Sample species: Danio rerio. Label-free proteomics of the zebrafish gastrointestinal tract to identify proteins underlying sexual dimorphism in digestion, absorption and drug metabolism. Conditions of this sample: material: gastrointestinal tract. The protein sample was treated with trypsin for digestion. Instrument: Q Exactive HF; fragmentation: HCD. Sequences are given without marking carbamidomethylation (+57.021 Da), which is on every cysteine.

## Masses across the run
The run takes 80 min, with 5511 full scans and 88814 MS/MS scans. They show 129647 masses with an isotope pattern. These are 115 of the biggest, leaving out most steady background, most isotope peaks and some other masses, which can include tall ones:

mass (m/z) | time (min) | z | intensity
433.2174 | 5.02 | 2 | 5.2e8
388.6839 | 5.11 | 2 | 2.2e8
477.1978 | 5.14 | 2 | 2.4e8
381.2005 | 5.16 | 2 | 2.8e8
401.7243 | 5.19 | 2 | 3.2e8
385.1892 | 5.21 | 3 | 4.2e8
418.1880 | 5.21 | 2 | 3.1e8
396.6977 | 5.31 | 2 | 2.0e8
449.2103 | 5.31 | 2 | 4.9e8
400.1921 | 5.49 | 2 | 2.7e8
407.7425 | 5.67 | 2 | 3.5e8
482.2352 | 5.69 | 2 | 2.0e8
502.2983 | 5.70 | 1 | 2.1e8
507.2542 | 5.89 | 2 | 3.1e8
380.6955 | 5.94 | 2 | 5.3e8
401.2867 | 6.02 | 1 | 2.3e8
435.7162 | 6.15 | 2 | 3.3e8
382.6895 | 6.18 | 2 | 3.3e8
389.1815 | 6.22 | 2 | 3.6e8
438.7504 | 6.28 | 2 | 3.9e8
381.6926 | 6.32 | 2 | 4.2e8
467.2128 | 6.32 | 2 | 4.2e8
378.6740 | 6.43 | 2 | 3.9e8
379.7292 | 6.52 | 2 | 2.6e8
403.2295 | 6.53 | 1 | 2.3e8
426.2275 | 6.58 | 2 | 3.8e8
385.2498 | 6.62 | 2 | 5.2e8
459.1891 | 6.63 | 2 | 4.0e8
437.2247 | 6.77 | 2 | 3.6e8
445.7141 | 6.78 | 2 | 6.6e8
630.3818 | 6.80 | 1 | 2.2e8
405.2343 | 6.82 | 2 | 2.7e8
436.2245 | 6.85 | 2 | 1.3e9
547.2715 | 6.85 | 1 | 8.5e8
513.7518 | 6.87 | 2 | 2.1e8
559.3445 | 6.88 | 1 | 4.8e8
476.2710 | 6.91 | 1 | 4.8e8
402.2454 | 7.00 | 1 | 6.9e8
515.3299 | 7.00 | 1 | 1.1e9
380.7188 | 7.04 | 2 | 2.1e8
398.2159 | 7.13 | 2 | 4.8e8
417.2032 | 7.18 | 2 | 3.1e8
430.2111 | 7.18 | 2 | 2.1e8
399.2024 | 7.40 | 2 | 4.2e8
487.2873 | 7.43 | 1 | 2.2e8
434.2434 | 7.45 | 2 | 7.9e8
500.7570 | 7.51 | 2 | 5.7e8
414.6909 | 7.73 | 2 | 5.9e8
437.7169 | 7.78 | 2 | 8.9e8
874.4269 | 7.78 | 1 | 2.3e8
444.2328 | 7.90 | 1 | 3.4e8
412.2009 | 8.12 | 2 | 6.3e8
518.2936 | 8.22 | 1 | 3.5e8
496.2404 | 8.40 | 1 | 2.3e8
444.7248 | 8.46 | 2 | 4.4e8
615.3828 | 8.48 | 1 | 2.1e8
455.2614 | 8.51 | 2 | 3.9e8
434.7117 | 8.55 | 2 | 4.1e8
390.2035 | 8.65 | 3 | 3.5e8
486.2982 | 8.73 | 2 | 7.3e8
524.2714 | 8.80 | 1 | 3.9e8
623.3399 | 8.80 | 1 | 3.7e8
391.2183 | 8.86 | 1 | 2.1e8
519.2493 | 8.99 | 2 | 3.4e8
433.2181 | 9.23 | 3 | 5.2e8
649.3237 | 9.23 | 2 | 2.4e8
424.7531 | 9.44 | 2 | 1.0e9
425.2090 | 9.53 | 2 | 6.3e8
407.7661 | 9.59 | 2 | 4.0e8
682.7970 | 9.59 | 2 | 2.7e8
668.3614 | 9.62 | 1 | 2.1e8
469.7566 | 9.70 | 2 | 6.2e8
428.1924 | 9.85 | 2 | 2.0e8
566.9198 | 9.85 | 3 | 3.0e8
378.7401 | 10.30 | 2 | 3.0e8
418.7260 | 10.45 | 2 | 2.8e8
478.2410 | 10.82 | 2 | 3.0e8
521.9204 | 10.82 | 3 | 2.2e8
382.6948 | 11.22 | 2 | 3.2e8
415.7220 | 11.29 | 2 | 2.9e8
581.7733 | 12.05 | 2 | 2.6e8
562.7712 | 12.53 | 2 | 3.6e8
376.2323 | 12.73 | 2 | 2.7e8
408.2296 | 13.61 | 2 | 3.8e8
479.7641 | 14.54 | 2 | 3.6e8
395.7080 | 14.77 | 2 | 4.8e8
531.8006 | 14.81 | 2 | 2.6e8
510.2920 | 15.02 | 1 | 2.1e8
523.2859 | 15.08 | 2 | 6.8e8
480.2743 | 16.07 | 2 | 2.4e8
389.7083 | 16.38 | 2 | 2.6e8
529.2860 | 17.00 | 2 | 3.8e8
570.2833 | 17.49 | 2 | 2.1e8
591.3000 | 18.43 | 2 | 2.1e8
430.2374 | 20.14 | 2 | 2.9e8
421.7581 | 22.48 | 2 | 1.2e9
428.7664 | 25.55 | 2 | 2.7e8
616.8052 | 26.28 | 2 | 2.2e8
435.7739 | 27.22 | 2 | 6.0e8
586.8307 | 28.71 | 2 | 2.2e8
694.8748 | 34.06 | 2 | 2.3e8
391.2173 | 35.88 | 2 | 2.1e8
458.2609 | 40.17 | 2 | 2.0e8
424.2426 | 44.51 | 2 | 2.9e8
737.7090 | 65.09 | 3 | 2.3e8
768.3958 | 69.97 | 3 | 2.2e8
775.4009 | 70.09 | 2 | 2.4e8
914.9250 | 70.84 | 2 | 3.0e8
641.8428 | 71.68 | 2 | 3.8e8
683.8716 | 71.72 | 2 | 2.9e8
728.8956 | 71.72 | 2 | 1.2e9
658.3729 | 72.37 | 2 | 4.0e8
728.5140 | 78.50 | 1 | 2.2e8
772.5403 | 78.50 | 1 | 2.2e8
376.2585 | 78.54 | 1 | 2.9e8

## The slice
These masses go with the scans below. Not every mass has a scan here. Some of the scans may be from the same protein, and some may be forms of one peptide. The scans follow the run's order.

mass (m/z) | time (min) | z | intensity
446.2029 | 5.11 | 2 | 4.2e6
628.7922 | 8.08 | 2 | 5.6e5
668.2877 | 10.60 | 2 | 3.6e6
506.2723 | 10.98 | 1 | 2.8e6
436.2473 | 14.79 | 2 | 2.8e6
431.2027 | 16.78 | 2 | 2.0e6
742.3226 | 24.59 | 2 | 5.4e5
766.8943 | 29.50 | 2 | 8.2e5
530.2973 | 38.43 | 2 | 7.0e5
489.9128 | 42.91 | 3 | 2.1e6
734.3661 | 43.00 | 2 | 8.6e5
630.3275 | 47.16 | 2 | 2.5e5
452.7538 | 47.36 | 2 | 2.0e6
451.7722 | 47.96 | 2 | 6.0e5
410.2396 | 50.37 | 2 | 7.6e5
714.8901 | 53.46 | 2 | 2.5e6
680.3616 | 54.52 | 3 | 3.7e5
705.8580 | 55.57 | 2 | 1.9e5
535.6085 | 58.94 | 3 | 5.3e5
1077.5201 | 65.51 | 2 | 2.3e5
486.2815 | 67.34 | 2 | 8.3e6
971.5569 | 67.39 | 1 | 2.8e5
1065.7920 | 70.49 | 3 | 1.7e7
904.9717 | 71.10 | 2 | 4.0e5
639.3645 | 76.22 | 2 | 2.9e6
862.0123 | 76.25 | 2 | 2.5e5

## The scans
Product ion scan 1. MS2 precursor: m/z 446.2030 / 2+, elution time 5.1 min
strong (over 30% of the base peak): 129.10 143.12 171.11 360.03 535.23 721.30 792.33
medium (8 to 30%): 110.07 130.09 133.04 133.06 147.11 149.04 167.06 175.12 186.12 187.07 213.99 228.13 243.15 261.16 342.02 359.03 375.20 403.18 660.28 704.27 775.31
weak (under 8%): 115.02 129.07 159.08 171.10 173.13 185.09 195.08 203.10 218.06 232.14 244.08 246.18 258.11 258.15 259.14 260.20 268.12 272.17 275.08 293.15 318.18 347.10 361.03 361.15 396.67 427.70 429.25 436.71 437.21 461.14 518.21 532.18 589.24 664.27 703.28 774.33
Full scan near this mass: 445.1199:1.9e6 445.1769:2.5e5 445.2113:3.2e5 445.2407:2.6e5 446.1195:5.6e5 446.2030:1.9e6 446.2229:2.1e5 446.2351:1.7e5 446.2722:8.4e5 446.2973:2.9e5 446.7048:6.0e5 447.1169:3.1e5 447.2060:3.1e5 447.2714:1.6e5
Ions assigned: 133.06 (y1), 261.16 (y2), 318.18 (y3), 375.20 (y4), 535.23 (y5), 268.12 (y5^2+), 664.27 (y6), 721.30 (y7), 361.15 (y7^2+), 792.33 (y8), 396.67 (y8^2+), 171.11 (b2), 228.13 (b3), 243.15 (y2-H2O), 518.21 (y5-NH3), 703.28 (y7-H2O), 704.27 (y7-NH3), 774.33 (y8-H2O), 775.31 (y8-NH3), 143.12 (a2), 129.07 (int. AG), 159.08 (int. GE-CO), 186.12 (int. GK), 187.07 (int. GE), 218.06 (int. CG), 258.11 (int. AGE), 275.08 (int. CGG), 347.10 (int. GEC), 403.18 (int. CGGK), 133.04 (imm(C(cam)))
Best hit: VAGECGGKN
Estimated confidence: 99%

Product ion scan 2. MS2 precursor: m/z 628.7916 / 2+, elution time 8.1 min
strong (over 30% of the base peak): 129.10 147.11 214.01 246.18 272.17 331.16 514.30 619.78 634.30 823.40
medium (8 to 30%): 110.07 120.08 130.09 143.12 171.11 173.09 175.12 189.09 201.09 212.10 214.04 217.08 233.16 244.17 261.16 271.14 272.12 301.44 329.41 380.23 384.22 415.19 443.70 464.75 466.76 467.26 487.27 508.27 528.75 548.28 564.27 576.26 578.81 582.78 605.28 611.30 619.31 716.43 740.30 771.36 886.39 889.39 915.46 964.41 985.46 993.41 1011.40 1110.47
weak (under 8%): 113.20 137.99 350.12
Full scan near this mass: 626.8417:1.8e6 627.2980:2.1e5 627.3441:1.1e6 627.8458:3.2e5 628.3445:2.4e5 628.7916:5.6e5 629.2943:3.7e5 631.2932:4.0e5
Ions assigned: 147.11 (y1), 246.18 (y2), 634.30 (y6), 771.36 (y7), 886.39 (y8), 443.70 (y8^2+), 985.46 (y9), 528.75 (y10^2+), 564.27 (y11^2+), 201.09 (b2), 272.12 (b3), 1011.40 (b10), 1110.47 (b11), 129.10 (y1-H2O), 130.09 (y1-NH3), 173.09 (a2), 619.78 (p-H2O^2+), 110.07 (imm(H))
Best hit: EAAVDHGSDEVK
Estimated confidence: 99%

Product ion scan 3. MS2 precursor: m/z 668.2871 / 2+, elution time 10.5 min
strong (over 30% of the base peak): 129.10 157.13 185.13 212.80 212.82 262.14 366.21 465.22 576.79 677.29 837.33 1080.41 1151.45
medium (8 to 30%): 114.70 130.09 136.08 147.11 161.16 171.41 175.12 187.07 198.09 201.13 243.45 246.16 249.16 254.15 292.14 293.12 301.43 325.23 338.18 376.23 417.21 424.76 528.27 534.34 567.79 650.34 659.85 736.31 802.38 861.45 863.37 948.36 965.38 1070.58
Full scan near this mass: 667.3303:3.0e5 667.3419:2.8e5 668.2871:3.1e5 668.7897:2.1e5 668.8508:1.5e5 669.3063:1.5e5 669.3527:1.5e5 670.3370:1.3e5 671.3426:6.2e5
Ions assigned: 147.11 (y1), 465.22 (y4), 837.33 (y7), 965.38 (y8), 1080.41 (y9), 1151.45 (y10), 185.13 (b2), 129.10 (y1-H2O), 130.09 (y1-NH3), 948.36 (y8-NH3), 157.13 (a2), 187.07 (int. AD)
Best hit: AIADQCPDSACK
Estimated confidence: 99%

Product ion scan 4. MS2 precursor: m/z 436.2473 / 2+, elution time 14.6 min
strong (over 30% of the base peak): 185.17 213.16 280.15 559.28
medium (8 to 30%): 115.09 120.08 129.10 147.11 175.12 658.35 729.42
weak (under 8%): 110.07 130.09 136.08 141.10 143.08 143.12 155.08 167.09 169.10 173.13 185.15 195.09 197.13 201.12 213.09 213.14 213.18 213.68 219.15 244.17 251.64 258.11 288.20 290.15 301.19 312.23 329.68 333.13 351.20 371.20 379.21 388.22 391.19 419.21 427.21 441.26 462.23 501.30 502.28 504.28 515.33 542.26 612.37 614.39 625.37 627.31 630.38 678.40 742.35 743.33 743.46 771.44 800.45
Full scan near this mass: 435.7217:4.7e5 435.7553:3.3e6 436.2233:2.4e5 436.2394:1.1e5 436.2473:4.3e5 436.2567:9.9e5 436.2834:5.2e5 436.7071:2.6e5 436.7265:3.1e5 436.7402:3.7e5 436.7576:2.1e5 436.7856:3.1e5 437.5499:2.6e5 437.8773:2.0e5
Ions assigned: 147.11 (y1), 244.17 (y2), 301.19 (y3), 388.22 (y4), 501.30 (y5), 614.39 (y6), 729.42 (y7), 800.45 (y8), 143.08 (b2), 258.11 (b3), 371.20 (b4), 129.10 (y1-H2O), 130.09 (y1-NH3), 115.09 (a2)
Best hit: AADIISGPK
Estimated confidence: 90%
Another precursor seems to contribute: VLVPATDR/2 at m/z 435.76, with 175.12 (y1), 213.16 (b2), 290.15 (y2), 312.23 (b3), 391.19 (y3), 462.23 (y4), 559.28 (y5), 658.35 (y6), 771.44 (y7)

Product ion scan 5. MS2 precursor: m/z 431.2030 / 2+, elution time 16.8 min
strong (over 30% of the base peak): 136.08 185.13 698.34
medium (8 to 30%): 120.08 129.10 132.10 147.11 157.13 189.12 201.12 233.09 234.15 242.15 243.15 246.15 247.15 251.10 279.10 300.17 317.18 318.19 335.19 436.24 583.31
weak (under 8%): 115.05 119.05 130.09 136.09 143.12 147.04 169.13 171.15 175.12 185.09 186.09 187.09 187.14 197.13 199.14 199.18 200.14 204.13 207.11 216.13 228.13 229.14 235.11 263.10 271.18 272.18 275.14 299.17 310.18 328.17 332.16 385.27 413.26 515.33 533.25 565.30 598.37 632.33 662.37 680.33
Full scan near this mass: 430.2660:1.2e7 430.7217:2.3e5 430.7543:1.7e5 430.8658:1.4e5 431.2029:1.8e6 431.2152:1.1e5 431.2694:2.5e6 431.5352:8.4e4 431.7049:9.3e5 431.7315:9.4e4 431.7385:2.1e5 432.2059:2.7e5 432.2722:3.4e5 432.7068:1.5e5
Ions assigned: 147.11 (y1), 234.15 (y2), 335.19 (y3), 436.24 (y4), 583.31 (y5), 698.34 (y6), 279.10 (b2), 129.10 (y1-H2O), 130.09 (y1-NH3), 216.13 (y2-H2O), 317.18 (y3-H2O), 565.30 (y5-H2O), 680.33 (y6-H2O), 251.10 (a2), 235.11 (int. DF-CO), 263.10 (int. DF), 120.08 (imm(F)), 136.08 (imm(Y))
Best hit: YDFTTSK
Estimated confidence: 99%

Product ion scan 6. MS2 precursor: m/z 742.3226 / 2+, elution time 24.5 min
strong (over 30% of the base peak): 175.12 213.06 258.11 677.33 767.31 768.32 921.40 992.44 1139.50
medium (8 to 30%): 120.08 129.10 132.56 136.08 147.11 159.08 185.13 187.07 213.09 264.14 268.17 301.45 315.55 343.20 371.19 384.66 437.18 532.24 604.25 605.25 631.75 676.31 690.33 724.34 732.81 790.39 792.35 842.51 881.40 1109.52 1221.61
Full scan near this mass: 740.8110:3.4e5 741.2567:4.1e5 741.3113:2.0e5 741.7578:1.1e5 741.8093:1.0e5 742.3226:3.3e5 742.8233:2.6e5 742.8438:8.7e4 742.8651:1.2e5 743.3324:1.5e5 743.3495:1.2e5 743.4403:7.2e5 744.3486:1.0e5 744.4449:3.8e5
Ions assigned: 147.11 (y1), 677.33 (y6), 792.35 (y7), 921.40 (y8), 992.44 (y9), 1139.50 (y10), 159.08 (b2), 129.10 (y1-H2O), 120.08 (imm(F))
Best hit: ASGEFAEDPCSSVK
Estimated confidence: 99%

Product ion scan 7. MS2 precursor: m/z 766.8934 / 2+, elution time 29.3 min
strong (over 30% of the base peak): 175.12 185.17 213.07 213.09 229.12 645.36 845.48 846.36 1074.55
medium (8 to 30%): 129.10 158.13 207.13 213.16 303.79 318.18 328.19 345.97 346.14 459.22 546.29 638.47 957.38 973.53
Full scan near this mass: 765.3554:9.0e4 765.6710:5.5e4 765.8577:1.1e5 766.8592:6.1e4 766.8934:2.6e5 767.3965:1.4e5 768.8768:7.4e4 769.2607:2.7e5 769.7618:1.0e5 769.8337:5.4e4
Ions assigned: 318.18 (y3), 546.29 (y5), 645.36 (y6), 845.48 (y8), 973.53 (y9), 229.12 (b2), 129.10 (y1-H2O), 328.19 (int. VLD)
Best hit: IDTETQTVVLDNGK
Estimated confidence: 90%

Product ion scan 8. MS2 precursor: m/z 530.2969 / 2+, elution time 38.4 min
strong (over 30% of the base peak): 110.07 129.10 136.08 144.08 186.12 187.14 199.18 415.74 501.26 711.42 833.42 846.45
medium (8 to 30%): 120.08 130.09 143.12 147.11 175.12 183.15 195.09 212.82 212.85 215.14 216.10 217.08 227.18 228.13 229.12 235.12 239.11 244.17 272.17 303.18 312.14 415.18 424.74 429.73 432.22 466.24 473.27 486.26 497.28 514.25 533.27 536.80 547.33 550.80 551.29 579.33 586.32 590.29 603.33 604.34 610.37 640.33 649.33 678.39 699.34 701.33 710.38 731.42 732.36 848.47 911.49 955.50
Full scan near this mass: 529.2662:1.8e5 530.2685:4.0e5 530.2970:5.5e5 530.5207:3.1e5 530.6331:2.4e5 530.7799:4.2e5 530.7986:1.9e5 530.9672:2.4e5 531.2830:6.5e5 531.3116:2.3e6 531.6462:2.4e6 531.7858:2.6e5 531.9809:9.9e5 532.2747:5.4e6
Ions assigned: 175.12 (y1), 272.17 (y2), 603.33 (y5), 833.42 (y7), 227.18 (b2), 199.18 (a2)
Best hit: LLTETVMPR
Estimated confidence: 90%

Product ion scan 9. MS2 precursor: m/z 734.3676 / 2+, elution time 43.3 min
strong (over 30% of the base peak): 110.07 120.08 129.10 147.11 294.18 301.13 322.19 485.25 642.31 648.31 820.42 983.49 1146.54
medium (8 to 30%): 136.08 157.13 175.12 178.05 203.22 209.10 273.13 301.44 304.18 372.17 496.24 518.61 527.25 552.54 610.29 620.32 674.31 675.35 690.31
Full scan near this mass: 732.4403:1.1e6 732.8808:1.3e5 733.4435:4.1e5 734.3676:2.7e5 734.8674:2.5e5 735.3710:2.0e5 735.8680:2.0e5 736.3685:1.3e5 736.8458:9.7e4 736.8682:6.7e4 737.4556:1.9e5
Ions assigned: 147.11 (y1), 294.18 (y2), 496.24 (y4), 610.29 (y5), 820.42 (y7), 983.49 (y8), 1146.54 (y9), 642.31 (y10^2+), 322.19 (b3), 485.25 (b4), 648.31 (b5), 129.10 (y1-H2O), 304.18 (b3-H2O), 157.13 (a2), 620.32 (a5), 209.10 (int. AH), 273.13 (int. HY-CO), 301.13 (int. HY), 527.25 (int. PINSD), 674.31 (int. PINSDF), 110.07 (imm(H)), 120.08 (imm(F)), 136.08 (imm(Y))
Best hit: LAHYYPINSDFK
Estimated confidence: 99%

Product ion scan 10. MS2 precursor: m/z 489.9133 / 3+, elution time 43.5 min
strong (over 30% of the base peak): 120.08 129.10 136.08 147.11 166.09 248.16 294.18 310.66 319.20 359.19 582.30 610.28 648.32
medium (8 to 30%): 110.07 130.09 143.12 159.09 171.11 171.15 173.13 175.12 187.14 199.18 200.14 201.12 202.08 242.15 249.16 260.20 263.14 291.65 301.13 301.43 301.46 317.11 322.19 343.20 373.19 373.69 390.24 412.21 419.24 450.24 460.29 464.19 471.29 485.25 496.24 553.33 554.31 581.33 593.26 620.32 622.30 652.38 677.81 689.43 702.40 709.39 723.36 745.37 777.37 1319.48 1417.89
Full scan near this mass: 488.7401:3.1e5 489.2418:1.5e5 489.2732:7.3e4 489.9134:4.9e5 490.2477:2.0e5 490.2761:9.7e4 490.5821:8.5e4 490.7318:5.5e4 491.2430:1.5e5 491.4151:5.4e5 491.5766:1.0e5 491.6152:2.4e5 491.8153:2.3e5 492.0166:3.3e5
Same neutral mass as scan 9, at another charge and at about the same time. The peaks in common include that scan's b3, b4, b5, y1, y2, y4 and y5.
Ions assigned: 147.11 (y1), 294.18 (y2), 496.24 (y4), 610.28 (y5), 723.36 (y6), 677.81 (y11^2+), 322.19 (b3), 485.25 (b4), 648.32 (b5), 745.37 (b6), 373.19 (b6^2+), 129.10 (y1-H2O), 130.09 (y1-NH3), 593.26 (y5-NH3), 620.32 (a5), 202.08 (int. NS), 301.13 (int. HY), 317.11 (int. NSD), 110.07 (imm(H)), 120.08 (imm(F)), 136.08 (imm(Y))
Best hit: LAHYYPINSDFK
Estimated confidence: 99%

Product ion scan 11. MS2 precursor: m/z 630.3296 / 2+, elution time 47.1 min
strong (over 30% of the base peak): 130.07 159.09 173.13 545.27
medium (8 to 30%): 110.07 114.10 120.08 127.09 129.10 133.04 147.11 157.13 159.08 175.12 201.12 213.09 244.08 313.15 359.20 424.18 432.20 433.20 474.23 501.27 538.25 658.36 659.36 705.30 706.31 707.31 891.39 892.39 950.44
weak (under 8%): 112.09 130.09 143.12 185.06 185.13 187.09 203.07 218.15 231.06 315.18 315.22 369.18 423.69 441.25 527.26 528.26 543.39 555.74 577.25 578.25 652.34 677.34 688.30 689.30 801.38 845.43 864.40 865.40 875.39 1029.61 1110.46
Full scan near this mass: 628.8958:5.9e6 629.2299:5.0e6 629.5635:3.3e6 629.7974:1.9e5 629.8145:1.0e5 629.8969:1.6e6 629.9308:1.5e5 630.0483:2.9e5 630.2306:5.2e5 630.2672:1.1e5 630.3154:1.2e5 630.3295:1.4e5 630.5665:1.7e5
Ions assigned: 147.11 (y1), 218.15 (y2), 543.39 (y5), 231.06 (b2), 129.10 (y1-H2O), 130.09 (y1-NH3), 201.12 (y2-NH3), 203.07 (a2)
Best hit: DDSGNDIIVLAK
Estimated confidence: 75%

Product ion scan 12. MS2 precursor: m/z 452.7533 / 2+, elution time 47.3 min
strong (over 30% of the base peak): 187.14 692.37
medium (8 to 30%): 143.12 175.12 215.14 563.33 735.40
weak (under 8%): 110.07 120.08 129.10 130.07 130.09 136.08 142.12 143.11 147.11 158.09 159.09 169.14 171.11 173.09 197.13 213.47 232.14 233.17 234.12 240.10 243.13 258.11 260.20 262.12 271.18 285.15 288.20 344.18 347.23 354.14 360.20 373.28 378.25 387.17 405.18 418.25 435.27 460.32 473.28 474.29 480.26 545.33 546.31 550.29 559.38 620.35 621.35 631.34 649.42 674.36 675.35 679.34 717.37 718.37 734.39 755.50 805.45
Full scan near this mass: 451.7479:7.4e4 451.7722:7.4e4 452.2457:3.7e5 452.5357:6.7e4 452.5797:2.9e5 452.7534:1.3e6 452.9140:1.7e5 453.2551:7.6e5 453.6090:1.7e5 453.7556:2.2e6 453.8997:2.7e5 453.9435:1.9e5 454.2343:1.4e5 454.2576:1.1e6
Ions assigned: 175.12 (y1), 232.14 (y2), 360.20 (y3), 473.28 (y4), 620.35 (y5), 734.39 (y6), 171.11 (b2), 285.15 (b3), 158.09 (y1-NH3), 717.37 (y6-NH3), 143.12 (a2), 120.08 (imm(F))
Best hit: GLNFLQGR
Estimated confidence: 90%

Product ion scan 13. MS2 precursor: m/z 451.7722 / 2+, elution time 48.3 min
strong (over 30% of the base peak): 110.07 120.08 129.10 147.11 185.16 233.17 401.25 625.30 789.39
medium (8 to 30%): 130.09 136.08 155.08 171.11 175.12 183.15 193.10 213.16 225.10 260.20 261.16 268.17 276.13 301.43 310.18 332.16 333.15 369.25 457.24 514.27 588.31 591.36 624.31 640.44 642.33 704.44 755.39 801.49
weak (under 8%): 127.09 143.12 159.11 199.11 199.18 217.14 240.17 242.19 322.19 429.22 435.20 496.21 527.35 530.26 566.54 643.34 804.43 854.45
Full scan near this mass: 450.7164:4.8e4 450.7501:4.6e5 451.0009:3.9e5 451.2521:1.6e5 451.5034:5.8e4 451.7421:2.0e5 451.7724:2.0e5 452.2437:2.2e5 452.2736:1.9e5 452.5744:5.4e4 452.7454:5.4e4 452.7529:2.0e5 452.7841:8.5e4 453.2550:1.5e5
Ions assigned: 147.11 (y1), 260.20 (y2), 591.36 (y5), 704.44 (y6), 801.49 (y7), 401.25 (y7^2+), 199.11 (b2), 530.26 (b5), 643.34 (b6), 129.10 (y1-H2O), 130.09 (y1-NH3), 242.19 (y2-H2O), 527.35 (y5-CH4SO), 640.44 (y6-CH4SO), 369.25 (y7-CH4SO^2+), 171.11 (a2), 332.16 (int. LM(ox)A), 429.22 (int. PLM(ox)A)
Best hit: TPLM(ox)AILK
Estimated confidence: 99%

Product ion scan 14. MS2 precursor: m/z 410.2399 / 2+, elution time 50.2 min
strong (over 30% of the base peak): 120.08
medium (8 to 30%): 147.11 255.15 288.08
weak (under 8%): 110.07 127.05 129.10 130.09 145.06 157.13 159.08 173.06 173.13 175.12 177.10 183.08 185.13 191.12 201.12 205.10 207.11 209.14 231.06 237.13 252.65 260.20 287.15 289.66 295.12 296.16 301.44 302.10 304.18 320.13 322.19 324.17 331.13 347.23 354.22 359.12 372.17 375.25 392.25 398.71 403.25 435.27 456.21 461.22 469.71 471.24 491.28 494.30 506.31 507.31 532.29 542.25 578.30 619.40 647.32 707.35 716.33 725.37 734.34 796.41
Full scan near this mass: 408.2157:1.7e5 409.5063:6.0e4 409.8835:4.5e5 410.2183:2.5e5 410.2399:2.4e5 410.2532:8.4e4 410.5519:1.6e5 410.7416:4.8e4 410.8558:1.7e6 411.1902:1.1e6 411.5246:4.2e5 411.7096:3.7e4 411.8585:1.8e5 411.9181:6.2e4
Ions assigned: 175.12 (y1), 322.19 (y2), 435.27 (y3), 506.31 (y4), 619.40 (y5), 183.08 (b2-H2O), 296.16 (b3-H2O), 157.13 (int. AL-CO), 185.13 (int. AL), 120.08 (imm(F))
Best hit: EALALFR
Estimated confidence: 75%
Another precursor seems to contribute: FRVEDSFSLK/3 at m/z 409.88, with 147.11 (y1), 260.20 (y2), 304.18 (b2), 347.23 (y3), 403.25 (b3), 494.30 (y4), 532.29 (b4), 647.32 (b5)

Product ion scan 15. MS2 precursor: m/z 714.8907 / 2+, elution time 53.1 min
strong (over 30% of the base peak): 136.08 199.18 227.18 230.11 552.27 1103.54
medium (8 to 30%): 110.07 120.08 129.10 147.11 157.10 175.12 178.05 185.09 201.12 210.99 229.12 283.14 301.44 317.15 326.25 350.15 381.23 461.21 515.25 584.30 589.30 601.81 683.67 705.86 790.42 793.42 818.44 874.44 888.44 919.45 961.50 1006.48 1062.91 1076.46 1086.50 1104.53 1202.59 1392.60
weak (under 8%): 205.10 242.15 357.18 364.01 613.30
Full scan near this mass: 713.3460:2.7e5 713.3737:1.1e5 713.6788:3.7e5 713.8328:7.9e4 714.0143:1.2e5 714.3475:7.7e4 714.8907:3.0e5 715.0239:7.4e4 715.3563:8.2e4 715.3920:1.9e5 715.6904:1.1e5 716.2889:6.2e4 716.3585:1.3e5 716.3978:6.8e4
Ions assigned: 230.11 (y2), 317.15 (y3), 515.25 (y5), 790.42 (y7), 919.45 (y8), 1006.48 (y9), 1103.54 (y10), 552.27 (y10^2+), 1202.59 (y11), 601.81 (y11^2+), 227.18 (b2), 326.25 (b3), 1086.50 (y10-NH3), 199.18 (a2), 157.10 (int. PS-CO), 185.09 (int. PS), 461.21 (int. PSEF), 589.30 (int. PSEFK), 120.08 (imm(F))
Best hit: LIVPSEFKPTSPN
Estimated confidence: 99%

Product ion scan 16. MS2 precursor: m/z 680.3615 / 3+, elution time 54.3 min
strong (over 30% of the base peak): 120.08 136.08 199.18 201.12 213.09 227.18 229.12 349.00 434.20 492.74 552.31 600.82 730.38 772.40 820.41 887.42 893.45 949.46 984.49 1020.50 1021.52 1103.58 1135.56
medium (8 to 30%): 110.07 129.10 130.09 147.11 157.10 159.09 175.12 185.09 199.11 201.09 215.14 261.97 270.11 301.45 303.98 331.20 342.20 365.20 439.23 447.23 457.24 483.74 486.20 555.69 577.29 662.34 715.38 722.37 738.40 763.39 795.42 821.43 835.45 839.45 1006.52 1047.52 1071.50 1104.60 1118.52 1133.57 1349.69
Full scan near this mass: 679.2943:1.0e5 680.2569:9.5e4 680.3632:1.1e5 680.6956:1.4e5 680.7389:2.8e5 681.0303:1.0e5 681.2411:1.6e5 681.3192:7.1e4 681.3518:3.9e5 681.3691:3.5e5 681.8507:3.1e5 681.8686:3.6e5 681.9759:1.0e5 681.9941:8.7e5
Ions assigned: 175.12 (y1), 730.38 (y6), 893.45 (y7), 447.23 (y7^2+), 1006.52 (y8), 1103.58 (y9), 600.82 (y10^2+), 365.20 (b3), 738.40 (b6), 839.45 (b7), 821.43 (b7-H2O), 1349.69 (b12-NH3), 110.07 (imm(H)), 136.08 (imm(Y))
Best hit: INHPLYTPPIYGEQQIR
Estimated confidence: 99%

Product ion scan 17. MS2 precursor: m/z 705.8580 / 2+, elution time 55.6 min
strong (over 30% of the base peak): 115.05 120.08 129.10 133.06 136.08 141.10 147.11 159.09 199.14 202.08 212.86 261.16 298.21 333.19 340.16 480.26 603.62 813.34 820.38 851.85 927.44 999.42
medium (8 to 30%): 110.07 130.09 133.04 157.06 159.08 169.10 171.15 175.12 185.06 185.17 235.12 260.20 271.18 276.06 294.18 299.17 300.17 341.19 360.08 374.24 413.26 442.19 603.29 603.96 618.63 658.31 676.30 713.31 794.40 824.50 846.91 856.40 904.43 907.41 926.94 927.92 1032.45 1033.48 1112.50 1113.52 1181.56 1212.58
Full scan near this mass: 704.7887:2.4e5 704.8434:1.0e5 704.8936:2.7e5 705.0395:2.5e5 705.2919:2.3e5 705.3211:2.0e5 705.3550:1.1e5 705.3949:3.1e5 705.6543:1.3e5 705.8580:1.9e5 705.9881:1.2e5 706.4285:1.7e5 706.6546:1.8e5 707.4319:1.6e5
Ions assigned: none made
Best hit: no peptide assigned

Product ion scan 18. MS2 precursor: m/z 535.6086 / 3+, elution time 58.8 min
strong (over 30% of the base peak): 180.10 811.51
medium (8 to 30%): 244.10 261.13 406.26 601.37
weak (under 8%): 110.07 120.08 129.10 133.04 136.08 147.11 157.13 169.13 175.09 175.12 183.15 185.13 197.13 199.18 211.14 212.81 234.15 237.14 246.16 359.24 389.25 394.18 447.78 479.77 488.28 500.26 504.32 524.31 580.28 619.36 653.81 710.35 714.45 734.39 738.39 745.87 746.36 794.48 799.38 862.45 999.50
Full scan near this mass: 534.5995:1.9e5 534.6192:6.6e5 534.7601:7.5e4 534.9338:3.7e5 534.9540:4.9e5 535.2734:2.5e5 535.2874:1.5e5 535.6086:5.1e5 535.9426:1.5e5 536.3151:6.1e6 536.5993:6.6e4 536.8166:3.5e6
Ions assigned: 147.11 (y1), 234.15 (y2), 394.18 (y3), 734.39 (y6), 862.45 (y7), 999.50 (y8), 500.26 (y8^2+), 580.28 (y9^2+), 653.81 (y10^2+), 710.35 (y11^2+), 745.87 (y12^2+), 185.13 (b2), 129.10 (y1-H2O), 157.13 (a2), 110.07 (imm(H)), 120.08 (imm(F)), 133.04 (imm(C(cam)))
Best hit: IALFCHQLNICSK selected as M+1
Estimated confidence: 90%

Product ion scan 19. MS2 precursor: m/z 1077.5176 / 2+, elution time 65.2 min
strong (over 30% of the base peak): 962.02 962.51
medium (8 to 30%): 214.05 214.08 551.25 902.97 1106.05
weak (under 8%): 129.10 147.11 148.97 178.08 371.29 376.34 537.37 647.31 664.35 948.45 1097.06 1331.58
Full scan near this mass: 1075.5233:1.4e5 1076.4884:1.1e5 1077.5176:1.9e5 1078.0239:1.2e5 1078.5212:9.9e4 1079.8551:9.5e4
Ions assigned: none made
Best hit: no confident match

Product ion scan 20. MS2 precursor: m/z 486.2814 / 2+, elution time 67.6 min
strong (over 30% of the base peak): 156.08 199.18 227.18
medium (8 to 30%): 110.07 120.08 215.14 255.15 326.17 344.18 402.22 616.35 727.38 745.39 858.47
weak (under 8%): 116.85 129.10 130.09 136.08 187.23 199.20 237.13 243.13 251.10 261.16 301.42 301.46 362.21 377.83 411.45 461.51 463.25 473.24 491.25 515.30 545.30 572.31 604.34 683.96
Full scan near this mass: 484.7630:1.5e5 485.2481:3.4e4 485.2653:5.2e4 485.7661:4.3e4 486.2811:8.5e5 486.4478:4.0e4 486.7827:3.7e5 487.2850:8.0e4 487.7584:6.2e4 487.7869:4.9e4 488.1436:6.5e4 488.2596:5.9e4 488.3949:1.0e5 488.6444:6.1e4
Ions assigned: 156.08 (y1), 255.15 (y2), 402.22 (y3), 515.30 (y4), 616.35 (y5), 745.39 (y6), 858.47 (y7), 227.18 (b2), 237.13 (y2-H2O), 727.38 (y6-H2O), 199.18 (a2), 215.14 (int. TL), 243.13 (int. LE), 261.16 (int. LF), 326.17 (int. LET-H2O), 344.18 (int. LET), 362.21 (int. TLF), 491.25 (int. ETLF), 110.07 (imm(H)), 120.08 (imm(F))
Best hit: LLETLFVH
Estimated confidence: 99%

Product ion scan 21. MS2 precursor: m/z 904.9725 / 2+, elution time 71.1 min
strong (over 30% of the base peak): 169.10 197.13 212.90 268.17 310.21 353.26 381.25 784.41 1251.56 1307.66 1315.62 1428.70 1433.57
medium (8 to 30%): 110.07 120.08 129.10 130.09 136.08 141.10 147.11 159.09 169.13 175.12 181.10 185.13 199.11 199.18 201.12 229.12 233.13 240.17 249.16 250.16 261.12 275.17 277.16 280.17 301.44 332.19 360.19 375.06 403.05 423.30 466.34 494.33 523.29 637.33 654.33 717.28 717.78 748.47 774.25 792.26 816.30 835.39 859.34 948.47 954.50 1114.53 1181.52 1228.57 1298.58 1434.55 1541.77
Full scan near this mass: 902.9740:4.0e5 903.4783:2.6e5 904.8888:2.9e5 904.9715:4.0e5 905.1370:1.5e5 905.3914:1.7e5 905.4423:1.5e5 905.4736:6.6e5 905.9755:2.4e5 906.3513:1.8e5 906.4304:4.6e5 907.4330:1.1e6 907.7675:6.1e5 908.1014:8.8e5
Ions assigned: 147.11 (y1), 275.17 (y2), 523.29 (y4), 637.33 (y5), 784.41 (y6), 954.50 (y8), 1114.53 (y9), 1228.57 (y10), 1315.62 (y11), 1428.70 (y12), 1541.77 (y13), 169.10 (b2), 268.17 (b3), 381.25 (b4), 494.33 (b5), 129.10 (y1-H2O), 130.09 (y1-NH3), 1298.58 (y11-NH3), 250.16 (b3-H2O), 141.10 (a2), 240.17 (a3), 353.26 (a4), 466.34 (a5), 169.13 (int. PV-CO), 197.13 (int. PV), 201.12 (int. IS), 310.21 (int. PVI), 423.30 (int. PVII), 120.08 (imm(F))
Best hit: APVIISNCGIFNTFQK
Estimated confidence: 99%

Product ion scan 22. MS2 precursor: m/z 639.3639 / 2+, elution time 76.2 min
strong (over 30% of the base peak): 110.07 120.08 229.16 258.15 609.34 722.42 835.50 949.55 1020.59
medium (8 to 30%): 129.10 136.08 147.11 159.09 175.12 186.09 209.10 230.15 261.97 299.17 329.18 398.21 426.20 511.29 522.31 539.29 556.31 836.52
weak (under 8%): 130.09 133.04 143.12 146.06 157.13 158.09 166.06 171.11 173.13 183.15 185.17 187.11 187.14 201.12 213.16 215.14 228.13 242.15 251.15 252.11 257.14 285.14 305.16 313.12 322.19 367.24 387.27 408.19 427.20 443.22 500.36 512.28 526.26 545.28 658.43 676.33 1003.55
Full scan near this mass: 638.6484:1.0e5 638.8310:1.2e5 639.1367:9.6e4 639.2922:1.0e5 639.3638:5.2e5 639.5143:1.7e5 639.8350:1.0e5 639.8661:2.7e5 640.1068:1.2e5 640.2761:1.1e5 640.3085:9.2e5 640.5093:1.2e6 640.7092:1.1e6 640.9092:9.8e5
Ions assigned: 175.12 (y1), 322.19 (y2), 522.31 (y4), 609.34 (y5), 722.42 (y6), 835.50 (y7), 949.55 (y8), 1020.59 (y9), 258.15 (b3), 329.18 (b4), 443.22 (b5), 556.31 (b6), 158.09 (y1-NH3), 305.16 (y2-NH3), 1003.55 (y9-NH3), 426.20 (b5-NH3), 539.29 (b6-NH3), 230.15 (a3), 143.12 (int. GI-CO), 171.11 (int. GI), 173.13 (int. IS-CO), 186.09 (int. AN), 201.12 (int. IS), 228.13 (int. NL), 242.15 (int. GIA), 299.17 (int. IAN), 120.08 (imm(F))
Best hit: SGIANLISSIFR
Estimated confidence: 99%

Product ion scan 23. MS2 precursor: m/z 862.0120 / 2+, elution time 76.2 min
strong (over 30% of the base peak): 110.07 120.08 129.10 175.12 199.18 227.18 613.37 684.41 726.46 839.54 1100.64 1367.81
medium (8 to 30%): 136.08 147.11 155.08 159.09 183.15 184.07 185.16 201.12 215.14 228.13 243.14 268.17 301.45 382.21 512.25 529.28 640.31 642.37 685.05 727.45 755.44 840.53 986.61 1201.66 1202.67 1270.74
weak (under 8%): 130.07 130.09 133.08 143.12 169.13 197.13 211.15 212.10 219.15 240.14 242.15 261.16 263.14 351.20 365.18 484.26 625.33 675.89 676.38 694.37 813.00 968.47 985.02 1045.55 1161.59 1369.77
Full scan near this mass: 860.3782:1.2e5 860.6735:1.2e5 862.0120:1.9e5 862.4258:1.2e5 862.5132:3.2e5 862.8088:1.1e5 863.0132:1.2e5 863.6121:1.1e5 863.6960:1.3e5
Ions assigned: 175.12 (y1), 613.37 (y5), 726.46 (y6), 839.54 (y7), 986.61 (y8), 1100.64 (y9), 1270.74 (y11), 1367.81 (y12), 684.41 (y12^2+), 227.18 (b2), 675.89 (y12-NH3^2+), 199.18 (a2), 155.08 (int. PG), 183.15 (int. IP-CO), 211.15 (int. IP), 215.14 (int. LE-CO), 228.13 (int. LN), 243.14 (int. LE), 261.16 (int. FL), 268.17 (int. PGL), 382.21 (int. PGLN), 529.28 (int. PGLNF), 120.08 (imm(F))
Best hit: ILEPGLNFLIPILDR
Estimated confidence: 99%

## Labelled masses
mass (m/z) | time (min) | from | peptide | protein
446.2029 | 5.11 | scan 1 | VAGECGGKN | aldh4a1
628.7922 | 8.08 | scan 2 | EAAVDHGSDEVK | cct2
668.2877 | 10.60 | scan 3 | AIADQCPDSACK | ctnna1
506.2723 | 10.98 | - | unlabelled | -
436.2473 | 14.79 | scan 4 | AADIISGPK | aldh4a1
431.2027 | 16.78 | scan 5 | YDFTTSK | tecrb
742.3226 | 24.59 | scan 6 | ASGEFAEDPCSSVK | ctnna1
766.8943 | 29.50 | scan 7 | IDTETQTVVLDNGK | aifm2
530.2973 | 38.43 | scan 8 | LLTETVMPR | ctnna1
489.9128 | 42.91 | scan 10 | LAHYYPINSDFK | slc4a4a
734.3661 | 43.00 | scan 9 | LAHYYPINSDFK | slc4a4a
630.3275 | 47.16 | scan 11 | DDSGNDIIVLAK (uncertain) | ctnna1, if the peptide is right
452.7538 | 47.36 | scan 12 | GLNFLQGR | aifm2
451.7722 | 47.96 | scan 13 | TPLM(ox)AILK | Inactive all-trans-retinol 13,14-reductase-like (A0AC58GWQ9)
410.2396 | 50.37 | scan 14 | EALALFR (uncertain) | a variant or close relative of gnas, if the peptide is right
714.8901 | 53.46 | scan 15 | LIVPSEFKPTSPN | slc4a4a
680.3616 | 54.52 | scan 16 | INHPLYTPPIYGEQQIR | tecrb
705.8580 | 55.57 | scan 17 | unlabelled | -
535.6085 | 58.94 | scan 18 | IALFCHQLNICSK selected as M+1 | ctnna1
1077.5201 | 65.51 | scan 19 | unlabelled | -
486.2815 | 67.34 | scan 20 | LLETLFVH | tecrb
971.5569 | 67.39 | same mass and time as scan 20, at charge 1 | LLETLFVH | tecrb
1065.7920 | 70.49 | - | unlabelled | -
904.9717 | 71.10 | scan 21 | APVIISNCGIFNTFQK | Inactive all-trans-retinol 13,14-reductase-like (A0AC58GWQ9)
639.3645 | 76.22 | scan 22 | SGIANLISSIFR | Inactive all-trans-retinol 13,14-reductase-like (A0AC58GWQ9)
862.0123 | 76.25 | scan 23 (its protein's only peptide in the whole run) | ILEPGLNFLIPILDR | stoml2 (rests on one peptide)

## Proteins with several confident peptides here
- Scans 1 and 4: 2 peptides of Delta-1-pyrroline-5-carboxylate dehydrogenase, mitochondrial (aldh4a1, Q7SY23). These scans cover residues 124-132 and 304-312 of its 556 residues.
- Scans 3, 6, 8 and 18: 4 peptides of Catenin alpha-1 (ctnna1, Q9PVF8). These scans cover residues 107-120, 578-586, 762-773 and 783-795 of its 907 residues. Scan 11 may belong here too.
- Scans 5, 16 and 20: 3 peptides of Very-long-chain enoyl-CoA reductase (tecrb, A0A8M9QLQ8). These scans cover residues 157-163, 182-189 and 219-235 of its 348 residues.
- Scans 7 and 12: 2 peptides of Ferroptosis suppressor protein 1 (aifm2, E7FFC4). These scans cover residues 73-80 and 84-97 of its 373 residues.
- Scans 9, 10 and 15: 2 peptides of Solute carrier family 4 member 4a isoform X1 (slc4a4a, A0AC58JKC2). These scans cover residues 678-689 and 823-835 of its 1165 residues.
- Scans 13, 21 and 22: 3 peptides of Inactive all-trans-retinol 13,14-reductase-like (si:ch1073-13h15.3, A0AC58GWQ9). These scans cover residues 200-207, 220-231 and 340-355 of its 614 residues.